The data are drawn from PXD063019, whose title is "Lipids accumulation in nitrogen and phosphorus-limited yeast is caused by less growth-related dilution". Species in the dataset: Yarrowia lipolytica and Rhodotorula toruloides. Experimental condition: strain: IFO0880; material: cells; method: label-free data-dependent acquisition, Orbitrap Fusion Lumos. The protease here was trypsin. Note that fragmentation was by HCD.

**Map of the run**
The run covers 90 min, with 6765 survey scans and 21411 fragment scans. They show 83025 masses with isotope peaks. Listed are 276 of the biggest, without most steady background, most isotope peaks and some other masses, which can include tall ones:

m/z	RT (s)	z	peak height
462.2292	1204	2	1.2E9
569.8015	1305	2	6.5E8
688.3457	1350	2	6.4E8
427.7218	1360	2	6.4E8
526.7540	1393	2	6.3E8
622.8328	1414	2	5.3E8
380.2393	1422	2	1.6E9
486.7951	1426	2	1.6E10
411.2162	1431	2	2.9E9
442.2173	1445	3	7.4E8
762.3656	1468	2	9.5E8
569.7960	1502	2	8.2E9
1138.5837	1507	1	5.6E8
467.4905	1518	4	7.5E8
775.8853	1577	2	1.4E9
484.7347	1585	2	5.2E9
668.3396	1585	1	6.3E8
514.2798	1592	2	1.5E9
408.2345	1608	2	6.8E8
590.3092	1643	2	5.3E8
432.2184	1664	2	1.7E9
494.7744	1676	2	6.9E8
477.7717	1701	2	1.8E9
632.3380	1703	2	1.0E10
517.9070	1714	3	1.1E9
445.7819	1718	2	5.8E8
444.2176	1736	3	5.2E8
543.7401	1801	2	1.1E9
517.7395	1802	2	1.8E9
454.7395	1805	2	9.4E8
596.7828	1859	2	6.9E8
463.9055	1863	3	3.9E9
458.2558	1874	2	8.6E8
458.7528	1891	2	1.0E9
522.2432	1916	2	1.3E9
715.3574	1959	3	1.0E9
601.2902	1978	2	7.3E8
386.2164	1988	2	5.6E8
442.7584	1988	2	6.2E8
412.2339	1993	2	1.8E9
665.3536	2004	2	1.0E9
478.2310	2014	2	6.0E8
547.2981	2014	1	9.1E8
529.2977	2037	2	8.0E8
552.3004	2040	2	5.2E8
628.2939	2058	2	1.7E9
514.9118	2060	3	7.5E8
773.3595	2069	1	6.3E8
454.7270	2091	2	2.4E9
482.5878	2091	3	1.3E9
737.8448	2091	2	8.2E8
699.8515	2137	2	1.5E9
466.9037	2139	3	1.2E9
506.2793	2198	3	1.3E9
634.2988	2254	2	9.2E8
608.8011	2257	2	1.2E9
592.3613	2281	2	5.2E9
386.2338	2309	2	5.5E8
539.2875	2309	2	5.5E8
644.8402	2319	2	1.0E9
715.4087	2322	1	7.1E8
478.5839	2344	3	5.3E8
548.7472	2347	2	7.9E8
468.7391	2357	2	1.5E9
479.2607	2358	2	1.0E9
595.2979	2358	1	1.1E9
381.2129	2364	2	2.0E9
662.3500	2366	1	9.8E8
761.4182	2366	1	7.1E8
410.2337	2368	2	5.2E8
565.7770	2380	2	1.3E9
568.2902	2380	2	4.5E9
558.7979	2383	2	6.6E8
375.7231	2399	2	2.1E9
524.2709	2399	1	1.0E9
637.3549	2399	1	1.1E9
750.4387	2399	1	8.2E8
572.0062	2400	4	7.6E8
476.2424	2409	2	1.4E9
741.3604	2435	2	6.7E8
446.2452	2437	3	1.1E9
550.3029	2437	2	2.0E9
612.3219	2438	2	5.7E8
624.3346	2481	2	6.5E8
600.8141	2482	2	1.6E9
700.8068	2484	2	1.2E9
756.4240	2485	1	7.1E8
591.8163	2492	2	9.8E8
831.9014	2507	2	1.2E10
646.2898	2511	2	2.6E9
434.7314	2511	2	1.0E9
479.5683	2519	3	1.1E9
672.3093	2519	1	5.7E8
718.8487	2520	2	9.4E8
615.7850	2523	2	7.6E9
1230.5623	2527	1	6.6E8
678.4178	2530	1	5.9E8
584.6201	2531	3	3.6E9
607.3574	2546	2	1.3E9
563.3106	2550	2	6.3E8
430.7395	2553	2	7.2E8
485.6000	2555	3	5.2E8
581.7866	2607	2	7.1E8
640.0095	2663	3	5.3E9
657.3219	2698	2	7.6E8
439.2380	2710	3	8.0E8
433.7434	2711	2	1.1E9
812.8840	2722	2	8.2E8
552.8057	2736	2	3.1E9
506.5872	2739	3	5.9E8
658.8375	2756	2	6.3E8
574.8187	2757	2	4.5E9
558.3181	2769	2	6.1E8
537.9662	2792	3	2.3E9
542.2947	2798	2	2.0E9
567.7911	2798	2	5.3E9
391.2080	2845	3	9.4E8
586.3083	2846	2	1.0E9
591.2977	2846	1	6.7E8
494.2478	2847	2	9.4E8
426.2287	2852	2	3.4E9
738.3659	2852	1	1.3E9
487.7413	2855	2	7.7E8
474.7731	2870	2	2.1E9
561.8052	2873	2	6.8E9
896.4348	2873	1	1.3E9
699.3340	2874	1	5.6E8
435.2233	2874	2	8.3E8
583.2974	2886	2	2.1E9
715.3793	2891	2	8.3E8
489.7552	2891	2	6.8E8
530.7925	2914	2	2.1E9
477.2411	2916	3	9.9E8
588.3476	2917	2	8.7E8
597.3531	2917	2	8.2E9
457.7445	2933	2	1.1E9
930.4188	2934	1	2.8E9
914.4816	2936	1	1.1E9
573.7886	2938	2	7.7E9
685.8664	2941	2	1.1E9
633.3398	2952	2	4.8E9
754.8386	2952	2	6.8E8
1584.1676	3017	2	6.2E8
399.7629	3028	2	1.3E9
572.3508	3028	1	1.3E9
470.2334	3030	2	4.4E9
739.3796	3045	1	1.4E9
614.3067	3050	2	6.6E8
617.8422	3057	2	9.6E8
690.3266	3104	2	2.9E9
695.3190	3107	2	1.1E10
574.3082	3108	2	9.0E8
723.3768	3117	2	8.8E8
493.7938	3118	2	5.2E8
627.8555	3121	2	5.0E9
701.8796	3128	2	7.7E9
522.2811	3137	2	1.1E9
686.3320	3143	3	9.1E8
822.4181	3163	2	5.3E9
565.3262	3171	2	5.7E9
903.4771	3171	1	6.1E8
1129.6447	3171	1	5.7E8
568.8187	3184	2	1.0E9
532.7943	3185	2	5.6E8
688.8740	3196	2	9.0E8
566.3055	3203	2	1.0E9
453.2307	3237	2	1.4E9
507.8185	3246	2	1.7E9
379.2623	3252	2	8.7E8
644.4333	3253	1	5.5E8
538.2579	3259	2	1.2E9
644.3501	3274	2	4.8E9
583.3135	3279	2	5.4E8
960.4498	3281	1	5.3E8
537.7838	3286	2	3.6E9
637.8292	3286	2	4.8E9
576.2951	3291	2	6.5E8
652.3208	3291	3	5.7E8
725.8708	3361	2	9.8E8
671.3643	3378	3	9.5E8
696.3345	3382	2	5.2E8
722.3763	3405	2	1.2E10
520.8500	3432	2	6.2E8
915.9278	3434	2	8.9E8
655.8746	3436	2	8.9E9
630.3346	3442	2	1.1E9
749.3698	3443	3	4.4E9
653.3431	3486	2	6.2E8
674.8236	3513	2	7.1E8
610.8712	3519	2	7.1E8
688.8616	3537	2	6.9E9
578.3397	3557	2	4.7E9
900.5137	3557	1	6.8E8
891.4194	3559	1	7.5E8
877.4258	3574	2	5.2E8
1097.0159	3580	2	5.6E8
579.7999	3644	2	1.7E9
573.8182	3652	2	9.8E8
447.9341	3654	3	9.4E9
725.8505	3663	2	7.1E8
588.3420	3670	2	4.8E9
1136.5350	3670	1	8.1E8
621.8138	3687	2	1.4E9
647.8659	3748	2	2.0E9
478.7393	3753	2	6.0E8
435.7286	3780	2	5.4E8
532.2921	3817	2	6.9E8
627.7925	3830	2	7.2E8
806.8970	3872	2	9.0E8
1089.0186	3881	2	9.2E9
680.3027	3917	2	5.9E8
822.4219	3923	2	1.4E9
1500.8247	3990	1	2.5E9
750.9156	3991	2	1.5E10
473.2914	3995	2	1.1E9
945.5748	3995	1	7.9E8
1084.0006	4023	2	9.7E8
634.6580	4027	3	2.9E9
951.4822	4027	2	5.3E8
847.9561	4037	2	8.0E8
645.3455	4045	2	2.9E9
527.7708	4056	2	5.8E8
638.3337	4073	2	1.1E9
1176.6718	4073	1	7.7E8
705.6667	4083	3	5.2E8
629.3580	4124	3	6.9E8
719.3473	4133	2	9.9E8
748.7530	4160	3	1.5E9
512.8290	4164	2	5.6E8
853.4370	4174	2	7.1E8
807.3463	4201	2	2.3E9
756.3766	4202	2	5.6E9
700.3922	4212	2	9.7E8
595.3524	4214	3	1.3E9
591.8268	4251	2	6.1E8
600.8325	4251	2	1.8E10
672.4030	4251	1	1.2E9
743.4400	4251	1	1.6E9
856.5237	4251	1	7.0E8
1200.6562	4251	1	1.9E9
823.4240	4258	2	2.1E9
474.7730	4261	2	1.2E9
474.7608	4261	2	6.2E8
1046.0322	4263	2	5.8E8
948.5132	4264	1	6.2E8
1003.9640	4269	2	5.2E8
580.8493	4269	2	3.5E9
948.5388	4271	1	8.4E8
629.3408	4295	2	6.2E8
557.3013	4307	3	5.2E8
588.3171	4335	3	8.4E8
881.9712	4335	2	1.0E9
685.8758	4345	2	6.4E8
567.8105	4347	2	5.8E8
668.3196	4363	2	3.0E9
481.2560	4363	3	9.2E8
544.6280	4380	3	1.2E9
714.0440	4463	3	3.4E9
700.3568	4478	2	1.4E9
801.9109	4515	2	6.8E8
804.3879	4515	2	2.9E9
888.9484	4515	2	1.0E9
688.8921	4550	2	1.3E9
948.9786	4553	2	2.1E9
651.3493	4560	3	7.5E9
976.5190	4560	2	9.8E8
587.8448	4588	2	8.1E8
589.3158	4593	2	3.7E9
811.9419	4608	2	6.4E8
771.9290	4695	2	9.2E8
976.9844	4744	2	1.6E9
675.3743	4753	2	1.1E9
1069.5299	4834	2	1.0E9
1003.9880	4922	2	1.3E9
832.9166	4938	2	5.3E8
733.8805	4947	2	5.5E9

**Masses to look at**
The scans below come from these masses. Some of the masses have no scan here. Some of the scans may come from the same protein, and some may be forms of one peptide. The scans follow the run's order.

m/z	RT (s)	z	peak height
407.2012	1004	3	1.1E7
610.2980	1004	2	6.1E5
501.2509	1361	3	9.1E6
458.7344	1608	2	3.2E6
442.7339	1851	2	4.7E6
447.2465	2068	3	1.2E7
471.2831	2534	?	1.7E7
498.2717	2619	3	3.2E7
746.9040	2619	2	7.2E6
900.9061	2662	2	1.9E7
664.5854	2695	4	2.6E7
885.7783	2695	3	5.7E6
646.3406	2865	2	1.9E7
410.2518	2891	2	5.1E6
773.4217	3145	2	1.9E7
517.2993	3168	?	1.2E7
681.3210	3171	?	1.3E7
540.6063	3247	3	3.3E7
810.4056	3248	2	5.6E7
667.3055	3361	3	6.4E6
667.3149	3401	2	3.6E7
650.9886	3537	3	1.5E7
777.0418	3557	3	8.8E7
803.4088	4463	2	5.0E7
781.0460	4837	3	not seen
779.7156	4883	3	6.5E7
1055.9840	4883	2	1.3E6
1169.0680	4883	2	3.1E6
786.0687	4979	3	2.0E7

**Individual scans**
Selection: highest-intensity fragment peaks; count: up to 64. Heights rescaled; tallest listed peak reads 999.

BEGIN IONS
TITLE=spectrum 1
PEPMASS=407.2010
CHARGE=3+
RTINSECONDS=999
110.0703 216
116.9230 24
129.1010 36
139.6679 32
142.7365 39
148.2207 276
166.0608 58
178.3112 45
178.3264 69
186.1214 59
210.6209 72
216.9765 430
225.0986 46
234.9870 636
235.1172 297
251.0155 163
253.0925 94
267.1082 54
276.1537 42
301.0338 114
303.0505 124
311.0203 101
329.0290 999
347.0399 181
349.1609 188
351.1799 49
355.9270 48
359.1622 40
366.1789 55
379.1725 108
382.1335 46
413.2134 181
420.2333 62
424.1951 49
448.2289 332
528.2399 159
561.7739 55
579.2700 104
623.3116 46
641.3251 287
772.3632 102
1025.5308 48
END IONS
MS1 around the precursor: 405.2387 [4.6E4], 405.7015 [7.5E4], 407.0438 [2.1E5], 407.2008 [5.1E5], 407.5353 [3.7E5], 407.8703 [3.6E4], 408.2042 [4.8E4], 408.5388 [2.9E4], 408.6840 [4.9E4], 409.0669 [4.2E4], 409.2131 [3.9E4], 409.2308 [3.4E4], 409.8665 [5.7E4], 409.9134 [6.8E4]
Proposed sequence: PHNVMIDHEK
How sure: firm
Source protein: Casein kinase II subunit alpha (AAT19DRAFT_10148, A0A2S9ZZV8)
Ion assignments: 276.1537 [y2], 413.2134 [y3], 528.2399 [y4], 641.3251 [y5], 772.3632 [y6], 561.7739 [y9++], 235.1172 [b2], 349.1609 [b3], 448.2289 [b4], 579.2700 [b5], 129.1010 [y1-H2O], 623.3116 [y5-H2O], 420.2333 [a4], 366.1789 [IDH internal], 382.1335 [DHE internal], 110.0703 [immonium H]

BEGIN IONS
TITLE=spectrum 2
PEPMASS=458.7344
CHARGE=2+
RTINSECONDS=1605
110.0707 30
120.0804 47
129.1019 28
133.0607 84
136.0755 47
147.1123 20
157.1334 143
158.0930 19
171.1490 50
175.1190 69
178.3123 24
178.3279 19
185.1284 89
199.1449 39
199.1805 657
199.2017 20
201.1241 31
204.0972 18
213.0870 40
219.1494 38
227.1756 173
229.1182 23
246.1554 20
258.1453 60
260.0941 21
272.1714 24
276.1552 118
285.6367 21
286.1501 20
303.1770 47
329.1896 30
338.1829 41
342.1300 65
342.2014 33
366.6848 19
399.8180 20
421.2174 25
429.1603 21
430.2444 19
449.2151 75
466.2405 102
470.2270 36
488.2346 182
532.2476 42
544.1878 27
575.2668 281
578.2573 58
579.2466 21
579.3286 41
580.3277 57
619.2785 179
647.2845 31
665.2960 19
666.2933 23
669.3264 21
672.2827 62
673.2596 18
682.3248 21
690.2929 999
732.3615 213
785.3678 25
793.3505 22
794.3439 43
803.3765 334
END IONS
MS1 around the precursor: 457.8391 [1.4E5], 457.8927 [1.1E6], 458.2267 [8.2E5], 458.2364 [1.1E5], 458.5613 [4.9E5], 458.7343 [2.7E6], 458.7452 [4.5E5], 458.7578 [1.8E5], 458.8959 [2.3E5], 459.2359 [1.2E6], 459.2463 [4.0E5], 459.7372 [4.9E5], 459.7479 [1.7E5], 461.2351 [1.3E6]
Proposed sequence: LLDSPDEK
How sure: firm
Source protein: Protein kinase-like domain-containing protein (AAT19DRAFT_12236, A0A2T0AFN6)
Ion assignments: 147.1123 [y1], 276.1552 [y2], 488.2346 [y4], 575.2668 [y5], 690.2929 [y6], 803.3765 [y7], 227.1756 [b2], 342.2014 [b3], 129.1019 [y1-H2O], 258.1453 [y2-H2O], 470.2270 [y4-H2O], 672.2827 [y6-H2O], 785.3678 [y7-H2O], 199.1805 [a2], 201.1241 [LD-CO internal], 213.0870 [PD internal], 229.1182 [LD internal], 342.1300 [PDE internal], 429.1603 [SPDE internal]
Likely also present: REYESQLQYR, charge 3, m/z 457.89; its peaks: 175.1190 [y1], 286.1501 [b2], 338.1829 [y2], 449.2151 [b3], 466.2405 [y3], 578.2573 [b4], 579.3286 [y4], 793.3505 [b6]

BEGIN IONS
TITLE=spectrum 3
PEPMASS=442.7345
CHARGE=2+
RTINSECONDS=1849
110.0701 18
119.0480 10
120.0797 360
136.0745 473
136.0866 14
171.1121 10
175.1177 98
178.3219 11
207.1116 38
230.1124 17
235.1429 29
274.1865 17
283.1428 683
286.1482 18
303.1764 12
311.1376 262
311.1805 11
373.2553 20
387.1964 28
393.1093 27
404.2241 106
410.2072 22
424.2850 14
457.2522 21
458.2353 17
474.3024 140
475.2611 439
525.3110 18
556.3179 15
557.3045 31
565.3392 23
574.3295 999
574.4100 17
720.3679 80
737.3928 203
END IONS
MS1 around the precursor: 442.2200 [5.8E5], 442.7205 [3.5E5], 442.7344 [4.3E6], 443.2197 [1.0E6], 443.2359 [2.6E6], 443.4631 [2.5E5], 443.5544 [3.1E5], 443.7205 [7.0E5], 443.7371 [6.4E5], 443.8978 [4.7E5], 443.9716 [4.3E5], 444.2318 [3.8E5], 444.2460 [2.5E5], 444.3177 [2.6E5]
Proposed sequence: FYVATQR
How sure: firm
Source protein: Ribosome biogenesis protein ERB1 (FGENESH: predicted gene_12.301, A0A0K3CPA1)
Ion assignments: 175.1177 [y1], 303.1764 [y2], 404.2241 [y3], 475.2611 [y4], 574.3295 [y5], 737.3928 [y6], 311.1376 [b2], 410.2072 [b3], 286.1482 [y2-NH3], 387.1964 [y3-NH3], 457.2522 [y4-H2O], 458.2353 [y4-NH3], 556.3179 [y5-H2O], 557.3045 [y5-NH3], 720.3679 [y6-NH3], 283.1428 [a2], 171.1121 [VA internal], 230.1124 [TQ internal], 120.0797 [immonium F], 136.0745 [immonium Y]

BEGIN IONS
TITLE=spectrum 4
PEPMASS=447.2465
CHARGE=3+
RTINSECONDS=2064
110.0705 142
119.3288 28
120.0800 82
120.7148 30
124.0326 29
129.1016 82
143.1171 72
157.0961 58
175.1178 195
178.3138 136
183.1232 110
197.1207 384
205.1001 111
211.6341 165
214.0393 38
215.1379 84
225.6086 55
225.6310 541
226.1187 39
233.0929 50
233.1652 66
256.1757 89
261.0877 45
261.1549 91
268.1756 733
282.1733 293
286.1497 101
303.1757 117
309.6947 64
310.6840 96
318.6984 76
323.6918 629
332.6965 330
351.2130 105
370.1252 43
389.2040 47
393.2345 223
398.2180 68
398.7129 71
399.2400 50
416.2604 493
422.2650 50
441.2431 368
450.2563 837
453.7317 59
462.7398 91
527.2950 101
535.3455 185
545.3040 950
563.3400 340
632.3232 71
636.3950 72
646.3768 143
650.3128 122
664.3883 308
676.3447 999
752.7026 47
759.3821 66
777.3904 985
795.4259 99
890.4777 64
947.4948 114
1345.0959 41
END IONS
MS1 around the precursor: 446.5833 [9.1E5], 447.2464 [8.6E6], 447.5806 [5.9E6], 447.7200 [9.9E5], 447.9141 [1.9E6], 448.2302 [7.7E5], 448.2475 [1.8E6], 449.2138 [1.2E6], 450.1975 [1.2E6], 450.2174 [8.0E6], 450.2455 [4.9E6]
Proposed sequence: RVHGLTMELQR
How sure: firm
Source protein: Cell wall surface anchor family protein (FGENESH: predicted gene_14.66, A0A0K3CQ97)
Ion assignments: 175.1178 [y1], 303.1757 [y2], 416.2604 [y3], 545.3040 [y4], 676.3447 [y5], 777.3904 [y6], 389.2040 [y6++], 890.4777 [y7], 947.4948 [y8], 256.1757 [b2], 393.2345 [b3], 197.1207 [b3++], 450.2563 [b4], 225.6310 [b4++], 563.3400 [b5], 282.1733 [b5++], 664.3883 [b6], 332.6965 [b6++], 795.4259 [b7], 398.2180 [b7++], 462.7398 [b8++], 286.1497 [y2-NH3], 527.2950 [y4-H2O], 759.3821 [y6-H2O], 120.0800 [b2-NH3++], 646.3768 [b6-H2O], 323.6918 [b6-H2O++], 453.7317 [b8-H2O++], 535.3455 [a5], 636.3950 [a6], 441.2431 [p-H2O+++], 205.1001 [TM-CO internal], 215.1379 [LT internal], 233.0929 [TM internal], 261.0877 [ME internal], 110.0705 [immonium H]

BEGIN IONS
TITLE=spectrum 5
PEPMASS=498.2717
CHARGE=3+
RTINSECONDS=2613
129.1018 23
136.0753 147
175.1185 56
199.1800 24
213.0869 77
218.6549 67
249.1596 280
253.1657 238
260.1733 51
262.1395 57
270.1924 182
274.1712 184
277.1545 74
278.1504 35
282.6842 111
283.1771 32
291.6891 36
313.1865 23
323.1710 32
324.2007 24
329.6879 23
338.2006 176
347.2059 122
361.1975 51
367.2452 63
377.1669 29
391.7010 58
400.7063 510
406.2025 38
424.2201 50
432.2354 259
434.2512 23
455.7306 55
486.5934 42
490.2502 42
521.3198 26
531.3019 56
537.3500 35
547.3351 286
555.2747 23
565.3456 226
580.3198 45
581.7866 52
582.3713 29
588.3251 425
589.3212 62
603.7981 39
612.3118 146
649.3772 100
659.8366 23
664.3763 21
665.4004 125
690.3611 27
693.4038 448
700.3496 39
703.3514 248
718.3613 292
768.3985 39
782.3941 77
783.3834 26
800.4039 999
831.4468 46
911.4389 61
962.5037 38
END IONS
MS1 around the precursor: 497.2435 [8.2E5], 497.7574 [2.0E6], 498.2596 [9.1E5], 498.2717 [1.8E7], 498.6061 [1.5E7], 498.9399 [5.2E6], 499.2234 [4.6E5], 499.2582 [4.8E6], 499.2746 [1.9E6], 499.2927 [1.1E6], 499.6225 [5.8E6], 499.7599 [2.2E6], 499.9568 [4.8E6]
Proposed sequence: IRPPTQPDGVAWR
How sure: firm
Source protein: Ribosome biogenesis protein ERB1 (FGENESH: predicted gene_12.301, A0A0K3CPA1)
Ion assignments: 175.1185 [y1], 361.1975 [y2], 432.2354 [y3], 531.3019 [y4], 588.3251 [y5], 703.3514 [y6], 800.4039 [y7], 400.7063 [y7++], 612.3118 [y11++], 690.3611 [y12++], 270.1924 [b2], 367.2452 [b3], 565.3456 [b5], 283.1771 [b5++], 693.4038 [b6], 347.2059 [b6++], 962.5037 [b9], 782.3941 [y7-H2O], 783.3834 [y7-NH3], 391.7010 [y7-H2O++], 911.4389 [y8-NH3], 455.7306 [y8-H2O++], 555.2747 [y10-NH3++], 603.7981 [y11-NH3++], 253.1657 [b2-NH3], 547.3351 [b5-H2O], 274.1712 [b5-H2O++], 338.2006 [b6-H2O++], 537.3500 [a5], 213.0869 [PD internal], 424.2201 [PPTQ internal]
Likely also present: YIEVIDDK, charge 2, m/z 497.76; its peaks: 262.1395 [y2], 277.1545 [b2], 377.1669 [y3], 490.2502 [y4], 589.3212 [y5], 718.3613 [y6], 831.4468 [y7]

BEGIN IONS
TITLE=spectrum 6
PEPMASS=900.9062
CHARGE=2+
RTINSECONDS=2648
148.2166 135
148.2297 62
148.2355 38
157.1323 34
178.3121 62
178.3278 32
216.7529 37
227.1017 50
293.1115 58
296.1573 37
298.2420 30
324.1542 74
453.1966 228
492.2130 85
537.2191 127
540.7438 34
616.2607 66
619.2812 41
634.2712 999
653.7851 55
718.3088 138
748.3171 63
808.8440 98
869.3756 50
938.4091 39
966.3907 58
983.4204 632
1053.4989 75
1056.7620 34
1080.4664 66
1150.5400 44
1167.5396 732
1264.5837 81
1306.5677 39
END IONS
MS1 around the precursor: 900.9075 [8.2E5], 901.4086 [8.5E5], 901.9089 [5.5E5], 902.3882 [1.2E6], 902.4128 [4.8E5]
Proposed sequence: LAPPTHGESYNPPEEY
How sure: good
Source protein: Ribosome biogenesis protein ERB1 (FGENESH: predicted gene_12.301, A0A0K3CPA1)
Ion assignments: 537.2191 [y4], 634.2712 [y5], 748.3171 [y6], 808.8440 [y14++], 1053.4989 [b10], 1167.5396 [b11], 1264.5837 [b12], 293.1115 [y2-H2O], 616.2607 [y5-H2O], 157.1323 [a2], 227.1017 [PE internal], 324.1542 [PPE internal], 453.1966 [PPEE internal], 619.2812 [PPTHGE internal]

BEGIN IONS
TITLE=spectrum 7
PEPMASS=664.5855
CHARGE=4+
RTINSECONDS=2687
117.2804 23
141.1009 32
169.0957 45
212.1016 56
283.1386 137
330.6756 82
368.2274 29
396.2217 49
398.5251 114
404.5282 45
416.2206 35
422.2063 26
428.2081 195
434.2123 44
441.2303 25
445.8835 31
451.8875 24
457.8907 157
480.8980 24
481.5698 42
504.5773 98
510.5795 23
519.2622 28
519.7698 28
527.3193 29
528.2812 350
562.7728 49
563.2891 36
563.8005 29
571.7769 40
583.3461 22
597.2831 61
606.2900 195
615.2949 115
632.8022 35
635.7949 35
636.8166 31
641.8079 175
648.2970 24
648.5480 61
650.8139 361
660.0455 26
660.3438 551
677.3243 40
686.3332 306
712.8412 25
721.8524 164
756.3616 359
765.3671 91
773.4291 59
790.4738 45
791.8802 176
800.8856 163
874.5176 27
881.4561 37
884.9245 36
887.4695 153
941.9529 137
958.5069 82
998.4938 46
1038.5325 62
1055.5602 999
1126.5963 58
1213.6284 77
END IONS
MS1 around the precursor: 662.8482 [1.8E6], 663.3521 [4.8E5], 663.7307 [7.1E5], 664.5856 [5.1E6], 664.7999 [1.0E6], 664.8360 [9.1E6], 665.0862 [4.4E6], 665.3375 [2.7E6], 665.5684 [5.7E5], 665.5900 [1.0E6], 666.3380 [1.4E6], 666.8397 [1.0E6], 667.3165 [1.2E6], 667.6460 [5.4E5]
Proposed sequence: RKPQNAADSSSSAAASAPANLPFSGPR
How sure: firm
Source protein: polynucleotide adenylyltransferase (FGENESH: predicted gene_10.208, A0A0K3CM36)
Ion assignments: 416.2206 [y4], 563.2891 [y5], 660.3438 [y6], 330.6756 [y6++], 773.4291 [y7], 887.4695 [y8], 958.5069 [y9], 1055.5602 [y10], 528.2812 [y10++], 1126.5963 [y11], 563.8005 [y11++], 1213.6284 [y12], 881.4561 [b8], 441.2303 [b8++], 571.7769 [b11++], 615.2949 [b12++], 650.8139 [b13++], 434.2123 [b13+++], 686.3332 [b14++], 457.8907 [b14+++], 721.8524 [b15++], 481.5698 [b15+++], 765.3671 [b16++], 510.5795 [b16+++], 800.8856 [b17++], 884.9245 [b19++], 941.9529 [b20++], 998.4938 [b21++], 1038.5325 [y10-NH3], 519.7698 [y10-NH3++], 519.2622 [b10-H2O++], 562.7728 [b11-H2O++], 606.2900 [b12-H2O++], 641.8079 [b13-H2O++], 677.3243 [b14-H2O++], 712.8412 [b15-H2O++], 756.3616 [b16-H2O++], 791.8802 [b17-H2O++], 141.1009 [AP-CO internal], 169.0957 [AP internal], 283.1386 [PAN internal], 396.2217 [PANL internal]

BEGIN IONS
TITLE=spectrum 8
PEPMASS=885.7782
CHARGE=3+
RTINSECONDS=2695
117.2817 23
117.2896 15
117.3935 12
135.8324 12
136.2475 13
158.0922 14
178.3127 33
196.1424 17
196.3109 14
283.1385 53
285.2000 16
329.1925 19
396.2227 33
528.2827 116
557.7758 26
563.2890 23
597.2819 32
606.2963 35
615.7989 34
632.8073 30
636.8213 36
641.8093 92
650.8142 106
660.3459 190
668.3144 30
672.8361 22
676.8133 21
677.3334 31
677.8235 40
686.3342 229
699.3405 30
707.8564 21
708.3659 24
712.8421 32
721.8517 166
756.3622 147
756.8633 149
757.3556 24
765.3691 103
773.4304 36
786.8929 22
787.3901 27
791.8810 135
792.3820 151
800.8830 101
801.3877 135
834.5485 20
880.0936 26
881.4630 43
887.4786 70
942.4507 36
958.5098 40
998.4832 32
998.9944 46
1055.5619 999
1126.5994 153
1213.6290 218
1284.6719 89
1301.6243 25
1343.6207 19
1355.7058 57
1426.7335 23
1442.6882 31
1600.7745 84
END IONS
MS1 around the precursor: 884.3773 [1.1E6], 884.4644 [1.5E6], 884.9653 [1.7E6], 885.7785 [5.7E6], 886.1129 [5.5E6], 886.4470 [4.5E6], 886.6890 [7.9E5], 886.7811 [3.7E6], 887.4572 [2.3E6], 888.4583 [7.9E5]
Same neutral mass as scan 7, at another charge and at about the same time. Recurring here: scan 7's y6, y7, y8, y9, y10, y10++, y11 and y12.
Proposed sequence: RKPQNAADSSSSAAASAPANLPFSGPR
How sure: firm
Source protein: polynucleotide adenylyltransferase (FGENESH: predicted gene_10.208, A0A0K3CM36)
Ion assignments: 329.1925 [y3], 563.2890 [y5], 660.3459 [y6], 773.4304 [y7], 887.4786 [y8], 958.5098 [y9], 1055.5619 [y10], 528.2827 [y10++], 1126.5994 [y11], 1213.6290 [y12], 1284.6719 [y13], 1355.7058 [y14], 1426.7335 [y15], 285.2000 [b2], 881.4630 [b8], 650.8142 [b13++], 686.3342 [b14++], 1442.6882 [b15], 721.8517 [b15++], 765.3691 [b16++], 1600.7745 [b17], 800.8830 [b17++], 998.4832 [b21++], 158.0922 [y1-NH3], 606.2963 [b12-H2O++], 641.8093 [b13-H2O++], 677.3334 [b14-H2O++], 677.8235 [b14-NH3++], 712.8421 [b15-H2O++], 756.3622 [b16-H2O++], 756.8633 [b16-NH3++], 791.8810 [b17-H2O++], 792.3820 [b17-NH3++], 880.0936 [p-NH3+++], 283.1385 [PAN internal], 396.2227 [PANL internal], 801.3877 [b17++ iso1]

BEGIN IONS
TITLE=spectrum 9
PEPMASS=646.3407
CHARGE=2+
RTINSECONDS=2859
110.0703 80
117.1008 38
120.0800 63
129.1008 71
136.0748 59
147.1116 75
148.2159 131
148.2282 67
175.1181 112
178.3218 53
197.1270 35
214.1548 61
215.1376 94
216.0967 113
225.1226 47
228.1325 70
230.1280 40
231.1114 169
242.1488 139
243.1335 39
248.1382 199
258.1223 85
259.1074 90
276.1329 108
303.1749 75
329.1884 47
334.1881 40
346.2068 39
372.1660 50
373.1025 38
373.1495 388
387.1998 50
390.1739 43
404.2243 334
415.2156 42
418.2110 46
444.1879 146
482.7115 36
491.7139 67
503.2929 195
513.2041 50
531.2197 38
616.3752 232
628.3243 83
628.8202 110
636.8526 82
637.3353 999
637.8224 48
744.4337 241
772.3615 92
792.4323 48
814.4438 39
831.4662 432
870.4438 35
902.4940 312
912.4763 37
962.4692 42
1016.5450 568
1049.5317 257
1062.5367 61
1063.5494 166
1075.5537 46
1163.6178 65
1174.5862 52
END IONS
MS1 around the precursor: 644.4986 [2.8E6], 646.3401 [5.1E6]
Proposed sequence: QFNASQLVTQR
How sure: firm
Source protein: Prohibitin (AAT19DRAFT_9801, A0A2T0A100)
Ion assignments: 175.1181 [y1], 303.1749 [y2], 404.2243 [y3], 503.2929 [y4], 616.3752 [y5], 744.4337 [y6], 831.4662 [y7], 902.4940 [y8], 1016.5450 [y9], 1163.6178 [y10], 276.1329 [b2], 390.1739 [b3], 387.1998 [y3-NH3], 814.4438 [y7-NH3], 258.1223 [b2-H2O], 259.1074 [b2-NH3], 372.1660 [b3-H2O], 373.1495 [b3-NH3], 444.1879 [b4-NH3], 531.2197 [b5-NH3], 772.3615 [b7-NH3], 870.4438 [b8-H2O], 248.1382 [a2], 637.3353 [p-H2O++], 637.8224 [p-NH3++], 214.1548 [QL-CO internal], 216.0967 [SQ internal], 242.1488 [QL internal], 120.0800 [immonium F]

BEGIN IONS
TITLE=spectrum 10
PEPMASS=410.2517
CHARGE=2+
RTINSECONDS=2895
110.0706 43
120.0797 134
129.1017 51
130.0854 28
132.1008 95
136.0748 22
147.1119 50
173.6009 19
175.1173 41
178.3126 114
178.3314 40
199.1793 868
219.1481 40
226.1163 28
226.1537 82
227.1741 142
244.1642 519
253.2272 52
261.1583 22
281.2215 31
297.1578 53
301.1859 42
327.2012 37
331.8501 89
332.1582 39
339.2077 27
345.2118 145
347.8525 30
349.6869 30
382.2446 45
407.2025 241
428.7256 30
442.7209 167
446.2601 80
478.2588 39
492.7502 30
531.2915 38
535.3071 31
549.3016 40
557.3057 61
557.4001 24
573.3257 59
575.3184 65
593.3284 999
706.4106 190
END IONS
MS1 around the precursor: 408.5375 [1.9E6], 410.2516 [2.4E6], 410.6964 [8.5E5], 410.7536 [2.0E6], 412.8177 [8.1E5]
Proposed sequence: LIFTTPK
How sure: firm
Source protein: polynucleotide adenylyltransferase (FGENESH: predicted gene_10.208, A0A0K3CM36)
Ion assignments: 147.1119 [y1], 244.1642 [y2], 345.2118 [y3], 446.2601 [y4], 593.3284 [y5], 706.4106 [y6], 227.1741 [b2], 129.1017 [y1-H2O], 130.0854 [y1-NH3], 226.1537 [y2-H2O], 327.2012 [y3-H2O], 575.3184 [y5-H2O], 199.1793 [a2], 261.1583 [IF internal], 120.0797 [immonium F]

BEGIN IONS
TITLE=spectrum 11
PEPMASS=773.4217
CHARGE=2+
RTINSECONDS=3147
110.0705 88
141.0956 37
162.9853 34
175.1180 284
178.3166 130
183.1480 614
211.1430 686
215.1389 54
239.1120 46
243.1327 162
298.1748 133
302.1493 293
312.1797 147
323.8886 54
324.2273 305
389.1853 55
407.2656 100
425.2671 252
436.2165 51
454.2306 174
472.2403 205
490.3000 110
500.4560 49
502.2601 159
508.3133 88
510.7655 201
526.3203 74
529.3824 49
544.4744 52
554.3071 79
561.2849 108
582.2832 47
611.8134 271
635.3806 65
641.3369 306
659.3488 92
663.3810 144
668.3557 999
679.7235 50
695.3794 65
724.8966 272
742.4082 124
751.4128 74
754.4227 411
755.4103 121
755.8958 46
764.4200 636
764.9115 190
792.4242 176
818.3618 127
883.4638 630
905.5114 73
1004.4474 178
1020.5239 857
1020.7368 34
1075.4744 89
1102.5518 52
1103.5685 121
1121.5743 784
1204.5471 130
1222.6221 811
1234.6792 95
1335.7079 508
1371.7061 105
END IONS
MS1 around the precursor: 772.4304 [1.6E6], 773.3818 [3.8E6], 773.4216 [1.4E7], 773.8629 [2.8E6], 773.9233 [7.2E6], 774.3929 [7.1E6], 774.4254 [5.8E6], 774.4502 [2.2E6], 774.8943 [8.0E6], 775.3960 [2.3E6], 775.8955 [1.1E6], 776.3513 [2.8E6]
Proposed sequence: unidentified

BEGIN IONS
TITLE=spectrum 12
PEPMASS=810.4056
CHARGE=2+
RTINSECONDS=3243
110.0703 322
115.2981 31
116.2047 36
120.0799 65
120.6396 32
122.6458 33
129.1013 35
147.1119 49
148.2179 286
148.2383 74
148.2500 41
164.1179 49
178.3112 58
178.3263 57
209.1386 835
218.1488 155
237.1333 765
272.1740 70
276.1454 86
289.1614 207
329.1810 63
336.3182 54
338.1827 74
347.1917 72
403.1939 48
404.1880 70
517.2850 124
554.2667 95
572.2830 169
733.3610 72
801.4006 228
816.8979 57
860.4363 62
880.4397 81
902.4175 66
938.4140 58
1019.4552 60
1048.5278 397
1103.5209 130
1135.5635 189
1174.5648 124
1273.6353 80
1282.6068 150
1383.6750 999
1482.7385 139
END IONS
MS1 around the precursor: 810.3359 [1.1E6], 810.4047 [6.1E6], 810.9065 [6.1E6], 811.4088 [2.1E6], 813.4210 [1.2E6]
Proposed sequence: HVTFSPAFSEAVEAK
How sure: firm
Source protein: Prohibitin (AAT19DRAFT_9801, A0A2T0A100)
Ion assignments: 147.1119 [y1], 218.1488 [y2], 347.1917 [y3], 733.3610 [y7], 880.4397 [y8], 1048.5278 [y10], 1135.5635 [y11], 1282.6068 [y12], 1383.6750 [y13], 1482.7385 [y14], 237.1333 [b2], 338.1827 [b3], 572.2830 [b5], 1103.5209 [b10], 1174.5648 [b11], 1273.6353 [b12], 129.1013 [y1-H2O], 329.1810 [y3-H2O], 554.2667 [b5-H2O], 209.1386 [a2], 801.4006 [p-H2O++], 403.1939 [FSPA internal], 110.0703 [immonium H], 120.0799 [immonium F]

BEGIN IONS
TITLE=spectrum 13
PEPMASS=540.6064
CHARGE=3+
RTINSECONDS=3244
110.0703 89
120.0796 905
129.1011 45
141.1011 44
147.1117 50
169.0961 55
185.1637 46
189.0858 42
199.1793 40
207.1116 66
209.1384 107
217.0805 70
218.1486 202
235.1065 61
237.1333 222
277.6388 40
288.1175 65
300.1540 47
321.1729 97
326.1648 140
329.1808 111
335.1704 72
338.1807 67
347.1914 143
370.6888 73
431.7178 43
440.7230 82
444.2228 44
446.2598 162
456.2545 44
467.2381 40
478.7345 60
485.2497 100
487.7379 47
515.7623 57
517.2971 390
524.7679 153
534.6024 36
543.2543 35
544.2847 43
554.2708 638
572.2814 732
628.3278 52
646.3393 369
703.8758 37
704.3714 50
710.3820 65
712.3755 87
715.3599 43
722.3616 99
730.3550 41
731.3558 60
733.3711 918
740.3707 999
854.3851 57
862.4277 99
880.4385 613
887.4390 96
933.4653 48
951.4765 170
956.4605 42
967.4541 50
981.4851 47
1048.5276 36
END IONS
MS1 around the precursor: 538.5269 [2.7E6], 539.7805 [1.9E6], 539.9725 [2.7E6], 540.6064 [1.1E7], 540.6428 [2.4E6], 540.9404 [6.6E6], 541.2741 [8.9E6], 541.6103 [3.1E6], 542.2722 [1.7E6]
Same neutral mass as scan 12, at another charge and at about the same time. Shared peaks include that scan's b3, b5, y1, y2, y3, y7, y8 and y10.
Proposed sequence: HVTFSPAFSEAVEAK
How sure: firm
Source protein: Prohibitin (AAT19DRAFT_9801, A0A2T0A100)
Ion assignments: 147.1117 [y1], 218.1486 [y2], 347.1914 [y3], 446.2598 [y4], 517.2971 [y5], 646.3393 [y6], 733.3711 [y7], 880.4385 [y8], 440.7230 [y8++], 951.4765 [y9], 1048.5276 [y10], 524.7679 [y10++], 237.1333 [b2], 338.1807 [b3], 485.2497 [b4], 572.2814 [b5], 335.1704 [b6++], 740.3707 [b7], 370.6888 [b7++], 887.4390 [b8], 444.2228 [b8++], 487.7379 [b9++], 129.1011 [y1-H2O], 329.1808 [y3-H2O], 628.3278 [y6-H2O], 715.3599 [y7-H2O], 862.4277 [y8-H2O], 431.7178 [y8-H2O++], 933.4653 [y9-H2O], 515.7623 [y10-H2O++], 467.2381 [b4-H2O], 554.2708 [b5-H2O], 277.6388 [b5-H2O++], 326.1648 [b6-H2O++], 722.3616 [b7-H2O], 956.4605 [b9-H2O], 478.7345 [b9-H2O++], 543.2543 [b10-H2O++], 209.1384 [a2], 544.2847 [a5], 712.3755 [a7], 534.6024 [p-H2O+++], 141.1011 [PA-CO internal], 169.0961 [PA internal], 189.0858 [SE-CO internal], 207.1116 [FS-CO internal], 217.0805 [SE internal], 235.1065 [FS internal], 288.1175 [SEA internal], 300.1540 [EAV internal], 110.0703 [immonium H], 120.0796 [immonium F]

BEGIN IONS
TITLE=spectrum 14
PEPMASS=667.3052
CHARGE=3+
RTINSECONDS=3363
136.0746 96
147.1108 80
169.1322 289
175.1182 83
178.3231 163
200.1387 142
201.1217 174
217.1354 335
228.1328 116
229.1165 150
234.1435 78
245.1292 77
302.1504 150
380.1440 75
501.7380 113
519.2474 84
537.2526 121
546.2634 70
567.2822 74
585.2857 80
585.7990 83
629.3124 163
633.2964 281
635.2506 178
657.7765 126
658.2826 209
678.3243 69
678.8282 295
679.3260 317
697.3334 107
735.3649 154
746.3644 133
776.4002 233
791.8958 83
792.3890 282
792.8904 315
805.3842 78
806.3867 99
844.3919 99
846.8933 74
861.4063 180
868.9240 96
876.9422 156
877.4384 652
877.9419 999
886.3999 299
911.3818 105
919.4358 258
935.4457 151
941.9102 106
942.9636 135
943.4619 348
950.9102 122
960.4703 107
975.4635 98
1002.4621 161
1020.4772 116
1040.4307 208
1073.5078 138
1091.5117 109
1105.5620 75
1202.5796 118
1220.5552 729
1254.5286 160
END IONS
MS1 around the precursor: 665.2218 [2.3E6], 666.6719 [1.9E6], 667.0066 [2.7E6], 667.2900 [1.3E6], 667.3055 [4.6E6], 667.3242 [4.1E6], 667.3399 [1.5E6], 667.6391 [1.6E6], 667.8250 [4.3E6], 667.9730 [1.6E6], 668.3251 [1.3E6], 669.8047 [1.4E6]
Proposed sequence: VEMDGHEIEVDLNTNER
How sure: firm
Source protein: polynucleotide adenylyltransferase (FGENESH: predicted gene_10.208, A0A0K3CM36)
Ion assignments: 175.1182 [y1], 519.2474 [y4], 633.2964 [y5], 746.3644 [y6], 861.4063 [y7], 960.4703 [y8], 1202.5796 [y10], 886.3999 [y15++], 950.9102 [y16++], 229.1165 [b2], 911.3818 [b8], 1040.4307 [b9], 1254.5286 [b11], 844.3919 [y7-NH3], 943.4619 [y8-NH3], 941.9102 [y16-H2O++], 201.1217 [a2]

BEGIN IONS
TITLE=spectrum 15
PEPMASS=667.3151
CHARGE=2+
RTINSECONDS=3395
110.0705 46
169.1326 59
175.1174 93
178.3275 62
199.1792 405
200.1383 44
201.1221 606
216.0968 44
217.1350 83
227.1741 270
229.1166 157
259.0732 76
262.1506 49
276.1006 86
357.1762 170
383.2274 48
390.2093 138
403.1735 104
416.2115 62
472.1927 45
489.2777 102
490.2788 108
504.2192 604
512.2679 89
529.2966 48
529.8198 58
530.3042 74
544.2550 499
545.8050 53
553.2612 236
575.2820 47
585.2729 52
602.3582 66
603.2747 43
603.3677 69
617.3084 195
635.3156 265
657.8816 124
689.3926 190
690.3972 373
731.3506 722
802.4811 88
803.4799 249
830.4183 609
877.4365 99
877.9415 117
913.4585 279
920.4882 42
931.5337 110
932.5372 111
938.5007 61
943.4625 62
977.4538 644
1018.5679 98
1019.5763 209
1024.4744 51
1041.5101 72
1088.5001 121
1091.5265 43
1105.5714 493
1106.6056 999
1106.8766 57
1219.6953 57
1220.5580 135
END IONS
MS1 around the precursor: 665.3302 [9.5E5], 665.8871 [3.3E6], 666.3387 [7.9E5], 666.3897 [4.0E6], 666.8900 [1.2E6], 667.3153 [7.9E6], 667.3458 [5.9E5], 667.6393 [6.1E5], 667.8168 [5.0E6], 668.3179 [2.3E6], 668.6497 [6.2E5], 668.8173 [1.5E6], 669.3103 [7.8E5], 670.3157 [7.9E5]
Proposed sequence: DLQM[Oxidation]VNITC[Nethylmaleimide]R
How sure: firm
Source protein: Prohibitin (AAT19DRAFT_9801, A0A2T0A100)
Ion assignments: 175.1174 [y1], 403.1735 [y2], 617.3084 [y4], 731.3506 [y5], 977.4538 [y7], 553.2612 [y8++], 229.1166 [b2], 357.1762 [b3], 504.2192 [b4], 603.2747 [b5], 830.4183 [b7], 1041.5101 [y8-CH4SO], 1088.5001 [y8-NH3], 544.2550 [y8-H2O++], 585.2729 [b5-H2O], 913.4585 [b8-H2O], 201.1221 [a2], 575.2820 [a5], 635.3156 [p-CH4SO++], 276.1006 [QM[Oxidation] internal]
Likely also present: ILSSQLSLVQSR, charge 2, m/z 665.89; its peaks: 227.1741 [b2], 262.1506 [y2], 390.2093 [y3], 489.2777 [y4], 529.2966 [b5], 602.3582 [y5], 689.3926 [y6], 802.4811 [y7]

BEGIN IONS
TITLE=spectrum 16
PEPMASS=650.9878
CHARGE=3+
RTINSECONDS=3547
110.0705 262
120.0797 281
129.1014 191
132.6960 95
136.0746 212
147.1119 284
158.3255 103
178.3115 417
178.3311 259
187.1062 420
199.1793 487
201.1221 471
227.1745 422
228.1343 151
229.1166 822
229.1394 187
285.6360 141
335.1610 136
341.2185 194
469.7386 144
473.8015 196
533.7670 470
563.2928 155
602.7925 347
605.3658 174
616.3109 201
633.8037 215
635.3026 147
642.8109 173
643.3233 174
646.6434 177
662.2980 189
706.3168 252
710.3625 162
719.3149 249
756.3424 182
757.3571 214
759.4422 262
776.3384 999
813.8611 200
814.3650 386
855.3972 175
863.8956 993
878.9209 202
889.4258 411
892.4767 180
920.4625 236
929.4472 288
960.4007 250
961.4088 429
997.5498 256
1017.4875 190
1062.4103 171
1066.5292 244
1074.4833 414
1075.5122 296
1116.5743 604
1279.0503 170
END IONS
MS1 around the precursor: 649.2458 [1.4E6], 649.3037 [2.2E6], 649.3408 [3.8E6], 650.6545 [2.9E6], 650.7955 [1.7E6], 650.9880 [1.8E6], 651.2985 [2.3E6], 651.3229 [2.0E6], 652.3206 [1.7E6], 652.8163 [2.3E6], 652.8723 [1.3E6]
Proposed sequence: no reliable match

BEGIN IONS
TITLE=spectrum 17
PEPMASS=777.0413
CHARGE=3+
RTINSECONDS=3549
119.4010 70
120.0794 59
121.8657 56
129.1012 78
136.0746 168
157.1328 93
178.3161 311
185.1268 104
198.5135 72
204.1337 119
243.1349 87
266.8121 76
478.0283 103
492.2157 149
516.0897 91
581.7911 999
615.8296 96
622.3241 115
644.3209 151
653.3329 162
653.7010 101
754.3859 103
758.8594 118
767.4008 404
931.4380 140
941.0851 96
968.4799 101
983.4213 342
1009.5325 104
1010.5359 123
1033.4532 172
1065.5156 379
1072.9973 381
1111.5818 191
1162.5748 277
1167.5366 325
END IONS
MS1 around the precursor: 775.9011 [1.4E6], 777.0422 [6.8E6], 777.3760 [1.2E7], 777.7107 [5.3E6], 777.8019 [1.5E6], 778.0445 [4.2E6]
Against scan 6, this peptide measures about 528.30 Da heavier. Recurring here: scan 6's b11. Moved by the same mass, divided by the ion's charge: scan 6's y4 to 1065.5156 (y8 here), y5 to 1162.5748 (y9 here), y14++ to 1072.9973 (y18++ here).
Proposed sequence: LAPPTHGESYNPPEEYLWTK
How sure: tentative
Source protein: Ribosome biogenesis protein ERB1 (FGENESH: predicted gene_12.301, A0A0K3CPA1), if the peptide is right
Ion assignments: 968.4799 [y7], 1065.5156 [y8], 1162.5748 [y9], 581.7911 [y9++], 1072.9973 [y18++], 185.1268 [b2], 1167.5366 [b11], 129.1012 [y1-H2O], 157.1328 [a2], 136.0746 [immonium Y]

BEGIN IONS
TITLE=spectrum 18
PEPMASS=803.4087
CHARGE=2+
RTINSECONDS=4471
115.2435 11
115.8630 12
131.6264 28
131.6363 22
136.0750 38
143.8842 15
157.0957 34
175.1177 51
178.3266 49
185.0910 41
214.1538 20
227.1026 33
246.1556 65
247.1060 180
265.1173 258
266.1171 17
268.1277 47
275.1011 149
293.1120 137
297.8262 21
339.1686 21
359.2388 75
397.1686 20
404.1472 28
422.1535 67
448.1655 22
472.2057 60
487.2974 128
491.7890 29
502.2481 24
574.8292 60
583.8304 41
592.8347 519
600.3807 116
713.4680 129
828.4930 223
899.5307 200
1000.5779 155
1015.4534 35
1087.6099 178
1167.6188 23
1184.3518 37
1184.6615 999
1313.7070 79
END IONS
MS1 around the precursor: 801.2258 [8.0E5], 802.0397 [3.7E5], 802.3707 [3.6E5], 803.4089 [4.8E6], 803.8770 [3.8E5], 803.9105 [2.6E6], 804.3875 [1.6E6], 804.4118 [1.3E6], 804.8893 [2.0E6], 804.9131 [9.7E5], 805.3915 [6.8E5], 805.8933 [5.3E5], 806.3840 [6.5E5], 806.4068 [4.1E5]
Proposed sequence: EYEPSTADLLQLAR
How sure: firm
Source protein: polynucleotide adenylyltransferase (FGENESH: predicted gene_10.208, A0A0K3CM36)
Ion assignments: 175.1177 [y1], 246.1556 [y2], 359.2388 [y3], 487.2974 [y4], 600.3807 [y5], 713.4680 [y6], 828.4930 [y7], 899.5307 [y8], 1000.5779 [y9], 1087.6099 [y10], 1184.6615 [y11], 592.8347 [y11++], 1313.7070 [y12], 293.1120 [b2], 422.1535 [b3], 491.7890 [y9-H2O++], 583.8304 [y11-H2O++], 275.1011 [b2-H2O], 404.1472 [b3-H2O], 265.1173 [a2], 157.0957 [PS-CO internal], 185.0910 [PS internal], 227.1026 [EP internal], 472.2057 [PSTAD internal], 136.0750 [immonium Y]

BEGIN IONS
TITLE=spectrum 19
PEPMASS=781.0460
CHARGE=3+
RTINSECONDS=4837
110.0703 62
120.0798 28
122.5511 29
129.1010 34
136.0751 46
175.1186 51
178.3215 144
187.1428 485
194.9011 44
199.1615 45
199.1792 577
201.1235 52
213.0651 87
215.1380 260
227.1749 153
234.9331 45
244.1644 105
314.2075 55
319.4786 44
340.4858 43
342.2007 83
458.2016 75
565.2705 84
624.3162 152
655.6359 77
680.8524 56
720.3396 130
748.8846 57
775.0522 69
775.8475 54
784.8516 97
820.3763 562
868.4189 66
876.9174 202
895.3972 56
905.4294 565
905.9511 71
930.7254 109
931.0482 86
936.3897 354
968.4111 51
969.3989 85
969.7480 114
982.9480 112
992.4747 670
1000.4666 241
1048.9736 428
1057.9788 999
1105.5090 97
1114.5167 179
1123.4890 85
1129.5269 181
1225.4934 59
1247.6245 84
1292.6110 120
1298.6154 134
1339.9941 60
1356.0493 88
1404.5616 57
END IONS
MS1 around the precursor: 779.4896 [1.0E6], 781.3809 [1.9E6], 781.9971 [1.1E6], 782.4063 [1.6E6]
Proposed sequence: LIDW[Trp->Kynurenin]GLAEFYHPNTEYNVR
How sure: good
Source protein: Casein kinase II subunit alpha (AAT19DRAFT_10148, A0A2S9ZZV8)
Ion assignments: 175.1186 [y1], 992.4747 [y8], 1129.5269 [y9], 565.2705 [y9++], 720.3396 [y11++], 784.8516 [y12++], 820.3763 [y13++], 876.9174 [y14++], 905.4294 [y15++], 1000.4666 [y16++], 1057.9788 [y17++], 1114.5167 [y18++], 227.1749 [b2], 342.2007 [b3], 775.8475 [y12-H2O++], 1048.9736 [y17-H2O++], 1105.5090 [y18-H2O++], 199.1792 [a2], 314.2075 [a3], 110.0703 [immonium H], 120.0798 [immonium F], 136.0751 [immonium Y]

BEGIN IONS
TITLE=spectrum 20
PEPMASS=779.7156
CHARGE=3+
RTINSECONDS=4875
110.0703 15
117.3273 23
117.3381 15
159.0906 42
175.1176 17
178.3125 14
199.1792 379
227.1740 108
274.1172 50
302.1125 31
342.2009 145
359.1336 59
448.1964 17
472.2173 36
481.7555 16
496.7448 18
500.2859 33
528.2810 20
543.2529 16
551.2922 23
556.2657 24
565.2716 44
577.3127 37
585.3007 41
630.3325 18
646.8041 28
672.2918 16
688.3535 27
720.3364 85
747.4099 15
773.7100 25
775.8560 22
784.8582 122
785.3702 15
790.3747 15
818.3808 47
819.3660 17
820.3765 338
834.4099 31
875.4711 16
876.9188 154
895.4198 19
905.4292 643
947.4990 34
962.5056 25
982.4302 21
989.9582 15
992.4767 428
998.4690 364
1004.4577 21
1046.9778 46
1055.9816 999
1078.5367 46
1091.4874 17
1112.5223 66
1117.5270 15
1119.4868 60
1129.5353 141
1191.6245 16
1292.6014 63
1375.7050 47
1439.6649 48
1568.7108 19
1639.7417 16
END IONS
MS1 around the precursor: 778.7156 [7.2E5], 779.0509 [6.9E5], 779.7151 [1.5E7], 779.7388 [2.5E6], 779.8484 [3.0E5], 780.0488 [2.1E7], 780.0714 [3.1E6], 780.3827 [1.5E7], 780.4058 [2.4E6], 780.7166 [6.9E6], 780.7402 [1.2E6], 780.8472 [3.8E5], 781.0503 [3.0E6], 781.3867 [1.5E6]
Relative to scan 19, the neutral mass is about 3.99 Da lighter. The peaks in common include that scan's y8, y9, y9++, y11++, y12++, y13++, y14++ and y15++. Moved by the same mass, divided by the ion's charge: that scan's y16++ to 998.4690, y17++ to 1055.9816, y18++ to 1112.5223.
Proposed sequence: LIDWGLAEFYHPNTEYNVR
How sure: firm
Source protein: Casein kinase II subunit alpha (AAT19DRAFT_10148, A0A2S9ZZV8)
Ion assignments: 175.1176 [y1], 551.2922 [y4], 895.4198 [y7], 992.4767 [y8], 496.7448 [y8++], 1129.5353 [y9], 565.2716 [y9++], 1292.6014 [y10], 646.8041 [y10++], 1439.6649 [y11], 720.3364 [y11++], 1568.7108 [y12], 784.8582 [y12++], 1639.7417 [y13], 820.3765 [y13++], 876.9188 [y14++], 905.4292 [y15++], 998.4690 [y16++], 1055.9816 [y17++], 1112.5223 [y18++], 227.1740 [b2], 342.2009 [b3], 528.2810 [b4], 585.3007 [b5], 556.2657 [y9-H2O++], 775.8560 [y12-H2O++], 989.9582 [y16-NH3++], 1046.9778 [y17-H2O++], 199.1792 [a2], 500.2859 [a4], 773.7100 [p-H2O+++], 274.1172 [DW-CO internal], 302.1125 [DW internal], 359.1336 [DWG internal], 448.1964 [FYH internal], 472.2173 [IDWG internal], 110.0703 [immonium H], 159.0906 [immonium W]

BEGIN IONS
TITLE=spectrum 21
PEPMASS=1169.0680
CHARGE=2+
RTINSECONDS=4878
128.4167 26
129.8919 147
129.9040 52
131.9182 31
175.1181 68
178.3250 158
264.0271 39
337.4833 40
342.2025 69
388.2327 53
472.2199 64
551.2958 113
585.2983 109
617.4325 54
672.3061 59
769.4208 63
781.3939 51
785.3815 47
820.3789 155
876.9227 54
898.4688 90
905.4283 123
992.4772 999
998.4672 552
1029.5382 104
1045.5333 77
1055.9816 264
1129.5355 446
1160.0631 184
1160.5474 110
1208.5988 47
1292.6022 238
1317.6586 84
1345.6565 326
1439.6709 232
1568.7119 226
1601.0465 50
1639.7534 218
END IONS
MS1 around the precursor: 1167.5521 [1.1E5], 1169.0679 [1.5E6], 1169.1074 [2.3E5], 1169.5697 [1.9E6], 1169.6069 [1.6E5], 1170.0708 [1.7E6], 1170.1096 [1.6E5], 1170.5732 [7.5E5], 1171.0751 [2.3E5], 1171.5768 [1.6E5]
The same neutral mass as scan 20, at another charge and at about the same time. Recurring here: scan 20's y11, y12, y13, y13++, y14++, y15++, y16++ and y17++.
Proposed sequence: LIDWGLAEFYHPNTEYNVR
How sure: firm
Source protein: Casein kinase II subunit alpha (AAT19DRAFT_10148, A0A2S9ZZV8)
Ion assignments: 175.1181 [y1], 388.2327 [y3], 551.2958 [y4], 781.3939 [y6], 992.4772 [y8], 1129.5355 [y9], 1292.6022 [y10], 1439.6709 [y11], 1568.7119 [y12], 1639.7534 [y13], 820.3789 [y13++], 876.9227 [y14++], 905.4283 [y15++], 998.4672 [y16++], 1055.9816 [y17++], 342.2025 [b3], 585.2983 [b5], 769.4208 [b7], 898.4688 [b8], 1045.5333 [b9], 1208.5988 [b10], 1345.6565 [b11], 1317.6586 [a11], 1160.0631 [p-H2O++], 1160.5474 [p-NH3++], 472.2199 [IDWG internal]

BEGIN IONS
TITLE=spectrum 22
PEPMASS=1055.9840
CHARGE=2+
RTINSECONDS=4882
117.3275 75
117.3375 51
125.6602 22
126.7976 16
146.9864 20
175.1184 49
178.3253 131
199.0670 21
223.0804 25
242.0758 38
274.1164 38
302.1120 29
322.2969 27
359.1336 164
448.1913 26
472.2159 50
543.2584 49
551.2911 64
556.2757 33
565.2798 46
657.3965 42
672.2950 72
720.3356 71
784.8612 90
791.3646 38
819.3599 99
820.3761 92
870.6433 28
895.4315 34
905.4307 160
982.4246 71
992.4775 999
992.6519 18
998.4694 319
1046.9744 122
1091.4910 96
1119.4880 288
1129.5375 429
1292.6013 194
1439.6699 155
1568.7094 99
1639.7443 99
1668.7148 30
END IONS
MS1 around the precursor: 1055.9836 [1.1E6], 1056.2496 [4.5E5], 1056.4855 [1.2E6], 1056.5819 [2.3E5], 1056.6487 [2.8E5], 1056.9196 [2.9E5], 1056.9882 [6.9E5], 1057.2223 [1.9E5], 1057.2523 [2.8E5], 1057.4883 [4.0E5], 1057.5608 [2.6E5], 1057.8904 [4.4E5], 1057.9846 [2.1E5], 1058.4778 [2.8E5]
Relative to scan 21, this peptide measures about 226.17 Da lighter. The two peak together, so the shorter may have broken off the longer in the ion source. The peaks in common include that scan's y9, y10, y11, y12, y13, y13++, y15++ and y16++. Moved by the same mass: that scan's b5 to 359.1336 (b3 here), b7 to 543.2584 (b5 here), b8 to 672.2950 (b6 here), b9 to 819.3599 (b7 here), b10 to 982.4246 (b8 here).
Proposed sequence: DWGLAEFYHPNTEYNVR
How sure: firm
Source protein: Casein kinase II subunit alpha (AAT19DRAFT_10148, A0A2S9ZZV8)
Ion assignments: 175.1184 [y1], 551.2911 [y4], 895.4315 [y7], 992.4775 [y8], 1129.5375 [y9], 565.2798 [y9++], 1292.6013 [y10], 1439.6699 [y11], 720.3356 [y11++], 1568.7094 [y12], 784.8612 [y12++], 1639.7443 [y13], 820.3761 [y13++], 905.4307 [y15++], 998.4694 [y16++], 302.1120 [b2], 359.1336 [b3], 472.2159 [b4], 543.2584 [b5], 672.2950 [b6], 819.3599 [b7], 982.4246 [b8], 1119.4880 [b9], 274.1164 [a2], 1091.4910 [a9], 1046.9744 [p-H2O++]

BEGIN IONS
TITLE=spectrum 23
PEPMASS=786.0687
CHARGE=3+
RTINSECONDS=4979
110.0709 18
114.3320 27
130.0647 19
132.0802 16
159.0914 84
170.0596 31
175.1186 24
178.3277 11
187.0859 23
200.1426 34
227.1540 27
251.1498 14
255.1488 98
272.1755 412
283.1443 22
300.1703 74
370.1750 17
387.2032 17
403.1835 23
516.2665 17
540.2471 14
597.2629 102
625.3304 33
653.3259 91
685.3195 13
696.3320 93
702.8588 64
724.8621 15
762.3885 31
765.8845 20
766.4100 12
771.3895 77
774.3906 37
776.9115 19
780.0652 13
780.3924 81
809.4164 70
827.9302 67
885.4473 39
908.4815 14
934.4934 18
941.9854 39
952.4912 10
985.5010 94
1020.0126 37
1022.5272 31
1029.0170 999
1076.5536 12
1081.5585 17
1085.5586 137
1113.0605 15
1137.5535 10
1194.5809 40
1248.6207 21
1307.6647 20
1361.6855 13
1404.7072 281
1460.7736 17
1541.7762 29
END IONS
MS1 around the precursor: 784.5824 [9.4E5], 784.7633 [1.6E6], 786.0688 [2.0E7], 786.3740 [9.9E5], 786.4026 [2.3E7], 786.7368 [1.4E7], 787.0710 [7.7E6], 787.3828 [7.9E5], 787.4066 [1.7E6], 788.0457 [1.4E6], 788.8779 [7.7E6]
Proposed sequence: WISSLDIHPLGDNVLVGSYDR
How sure: firm
Source protein: Ribosome biogenesis protein ERB1 (FGENESH: predicted gene_12.301, A0A0K3CPA1)
Ion assignments: 175.1186 [y1], 540.2471 [y4], 597.2629 [y5], 696.3320 [y6], 809.4164 [y7], 908.4815 [y8], 1022.5272 [y9], 1137.5535 [y10], 1194.5809 [y11], 1307.6647 [y12], 1404.7072 [y13], 702.8588 [y13++], 1541.7762 [y14], 771.3895 [y14++], 827.9302 [y15++], 885.4473 [y16++], 941.9854 [y17++], 985.5010 [y18++], 1029.0170 [y19++], 1085.5586 [y20++], 300.1703 [b2], 387.2032 [b3], 952.4912 [b8], 724.8621 [b13++], 774.3906 [b14++], 762.3885 [y14-H2O++], 1020.0126 [y19-H2O++], 1076.5536 [y20-H2O++], 516.2665 [b9-H2O++], 765.8845 [b14-NH3++], 272.1755 [a2], 780.0652 [p-H2O+++], 780.3924 [p-NH3+++], 251.1498 [IH internal], 403.1835 [SSLD internal], 110.0709 [immonium H], 159.0914 [immonium W]

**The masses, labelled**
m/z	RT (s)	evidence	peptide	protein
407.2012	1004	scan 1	PHNVMIDHEK	Casein kinase II subunit alpha (A0A2S9ZZV8)
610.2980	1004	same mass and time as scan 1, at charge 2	PHNVMIDHEK	Casein kinase II subunit alpha (A0A2S9ZZV8)
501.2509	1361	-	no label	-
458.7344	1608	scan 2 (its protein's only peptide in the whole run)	LLDSPDEK	Protein kinase-like domain-containing protein (A0A2T0AFN6) (rests on one peptide)
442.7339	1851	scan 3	FYVATQR	Ribosome biogenesis protein ERB1 (A0A0K3CPA1)
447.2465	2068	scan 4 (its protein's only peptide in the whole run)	RVHGLTMELQR	Cell wall surface anchor family protein (A0A0K3CQ97) (rests on one peptide)
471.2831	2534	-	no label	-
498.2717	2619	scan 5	IRPPTQPDGVAWR	Ribosome biogenesis protein ERB1 (A0A0K3CPA1)
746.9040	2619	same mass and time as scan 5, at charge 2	IRPPTQPDGVAWR	Ribosome biogenesis protein ERB1 (A0A0K3CPA1)
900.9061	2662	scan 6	LAPPTHGESYNPPEEY	Ribosome biogenesis protein ERB1 (A0A0K3CPA1)
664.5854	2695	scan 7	RKPQNAADSSSSAAASAPANLPFSGPR	polynucleotide adenylyltransferase (A0A0K3CM36)
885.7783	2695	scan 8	RKPQNAADSSSSAAASAPANLPFSGPR	polynucleotide adenylyltransferase (A0A0K3CM36)
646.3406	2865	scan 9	QFNASQLVTQR	Prohibitin (A0A2T0A100)
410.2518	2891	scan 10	LIFTTPK	polynucleotide adenylyltransferase (A0A0K3CM36)
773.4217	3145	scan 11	no label	-
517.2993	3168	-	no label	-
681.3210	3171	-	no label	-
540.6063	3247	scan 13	HVTFSPAFSEAVEAK	Prohibitin (A0A2T0A100)
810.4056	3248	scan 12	HVTFSPAFSEAVEAK	Prohibitin (A0A2T0A100)
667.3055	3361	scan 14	VEMDGHEIEVDLNTNER	polynucleotide adenylyltransferase (A0A0K3CM36)
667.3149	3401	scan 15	DLQM[Oxidation]VNITC[Nethylmaleimide]R	Prohibitin (A0A2T0A100)
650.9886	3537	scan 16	no label	-
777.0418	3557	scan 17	LAPPTHGESYNPPEEYLWTK (uncertain)	Ribosome biogenesis protein ERB1 (A0A0K3CPA1), if the peptide is right
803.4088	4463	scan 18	EYEPSTADLLQLAR	polynucleotide adenylyltransferase (A0A0K3CM36)
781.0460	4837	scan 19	LIDW[Trp->Kynurenin]GLAEFYHPNTEYNVR	Casein kinase II subunit alpha (A0A2S9ZZV8)
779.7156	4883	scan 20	LIDWGLAEFYHPNTEYNVR	Casein kinase II subunit alpha (A0A2S9ZZV8)
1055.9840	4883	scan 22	DWGLAEFYHPNTEYNVR	Casein kinase II subunit alpha (A0A2S9ZZV8)
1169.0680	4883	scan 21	LIDWGLAEFYHPNTEYNVR	Casein kinase II subunit alpha (A0A2S9ZZV8)
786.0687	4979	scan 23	WISSLDIHPLGDNVLVGSYDR	Ribosome biogenesis protein ERB1 (A0A0K3CPA1)

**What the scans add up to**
- Scans 1, 19, 20, 21 and 22: 3 peptides of Casein kinase II subunit alpha (AAT19DRAFT_10148, A0A2S9ZZV8). These scans cover residues 165-174 and 179-197 of its 351 residues.
- Scans 3, 5, 6 and 23: 4 peptides of Ribosome biogenesis protein ERB1 (FGENESH: predicted gene_12.301, A0A0K3CPA1). These scans cover residues 402-417, 620-632, 712-718 and 740-760 of its 865 residues. Scan 17 may belong here too.
- Scans 7, 8, 10, 14 and 18: 4 peptides of polynucleotide adenylyltransferase (FGENESH: predicted gene_10.208, A0A0K3CM36). These scans cover residues 39-65, 344-360, 442-448 and 479-492 of its 776 residues.
- Scans 9, 12, 13 and 15: 3 peptides of Prohibitin (AAT19DRAFT_9801, A0A2T0A100). These scans cover residues 124-133, 173-183 and 212-226 of its 320 residues.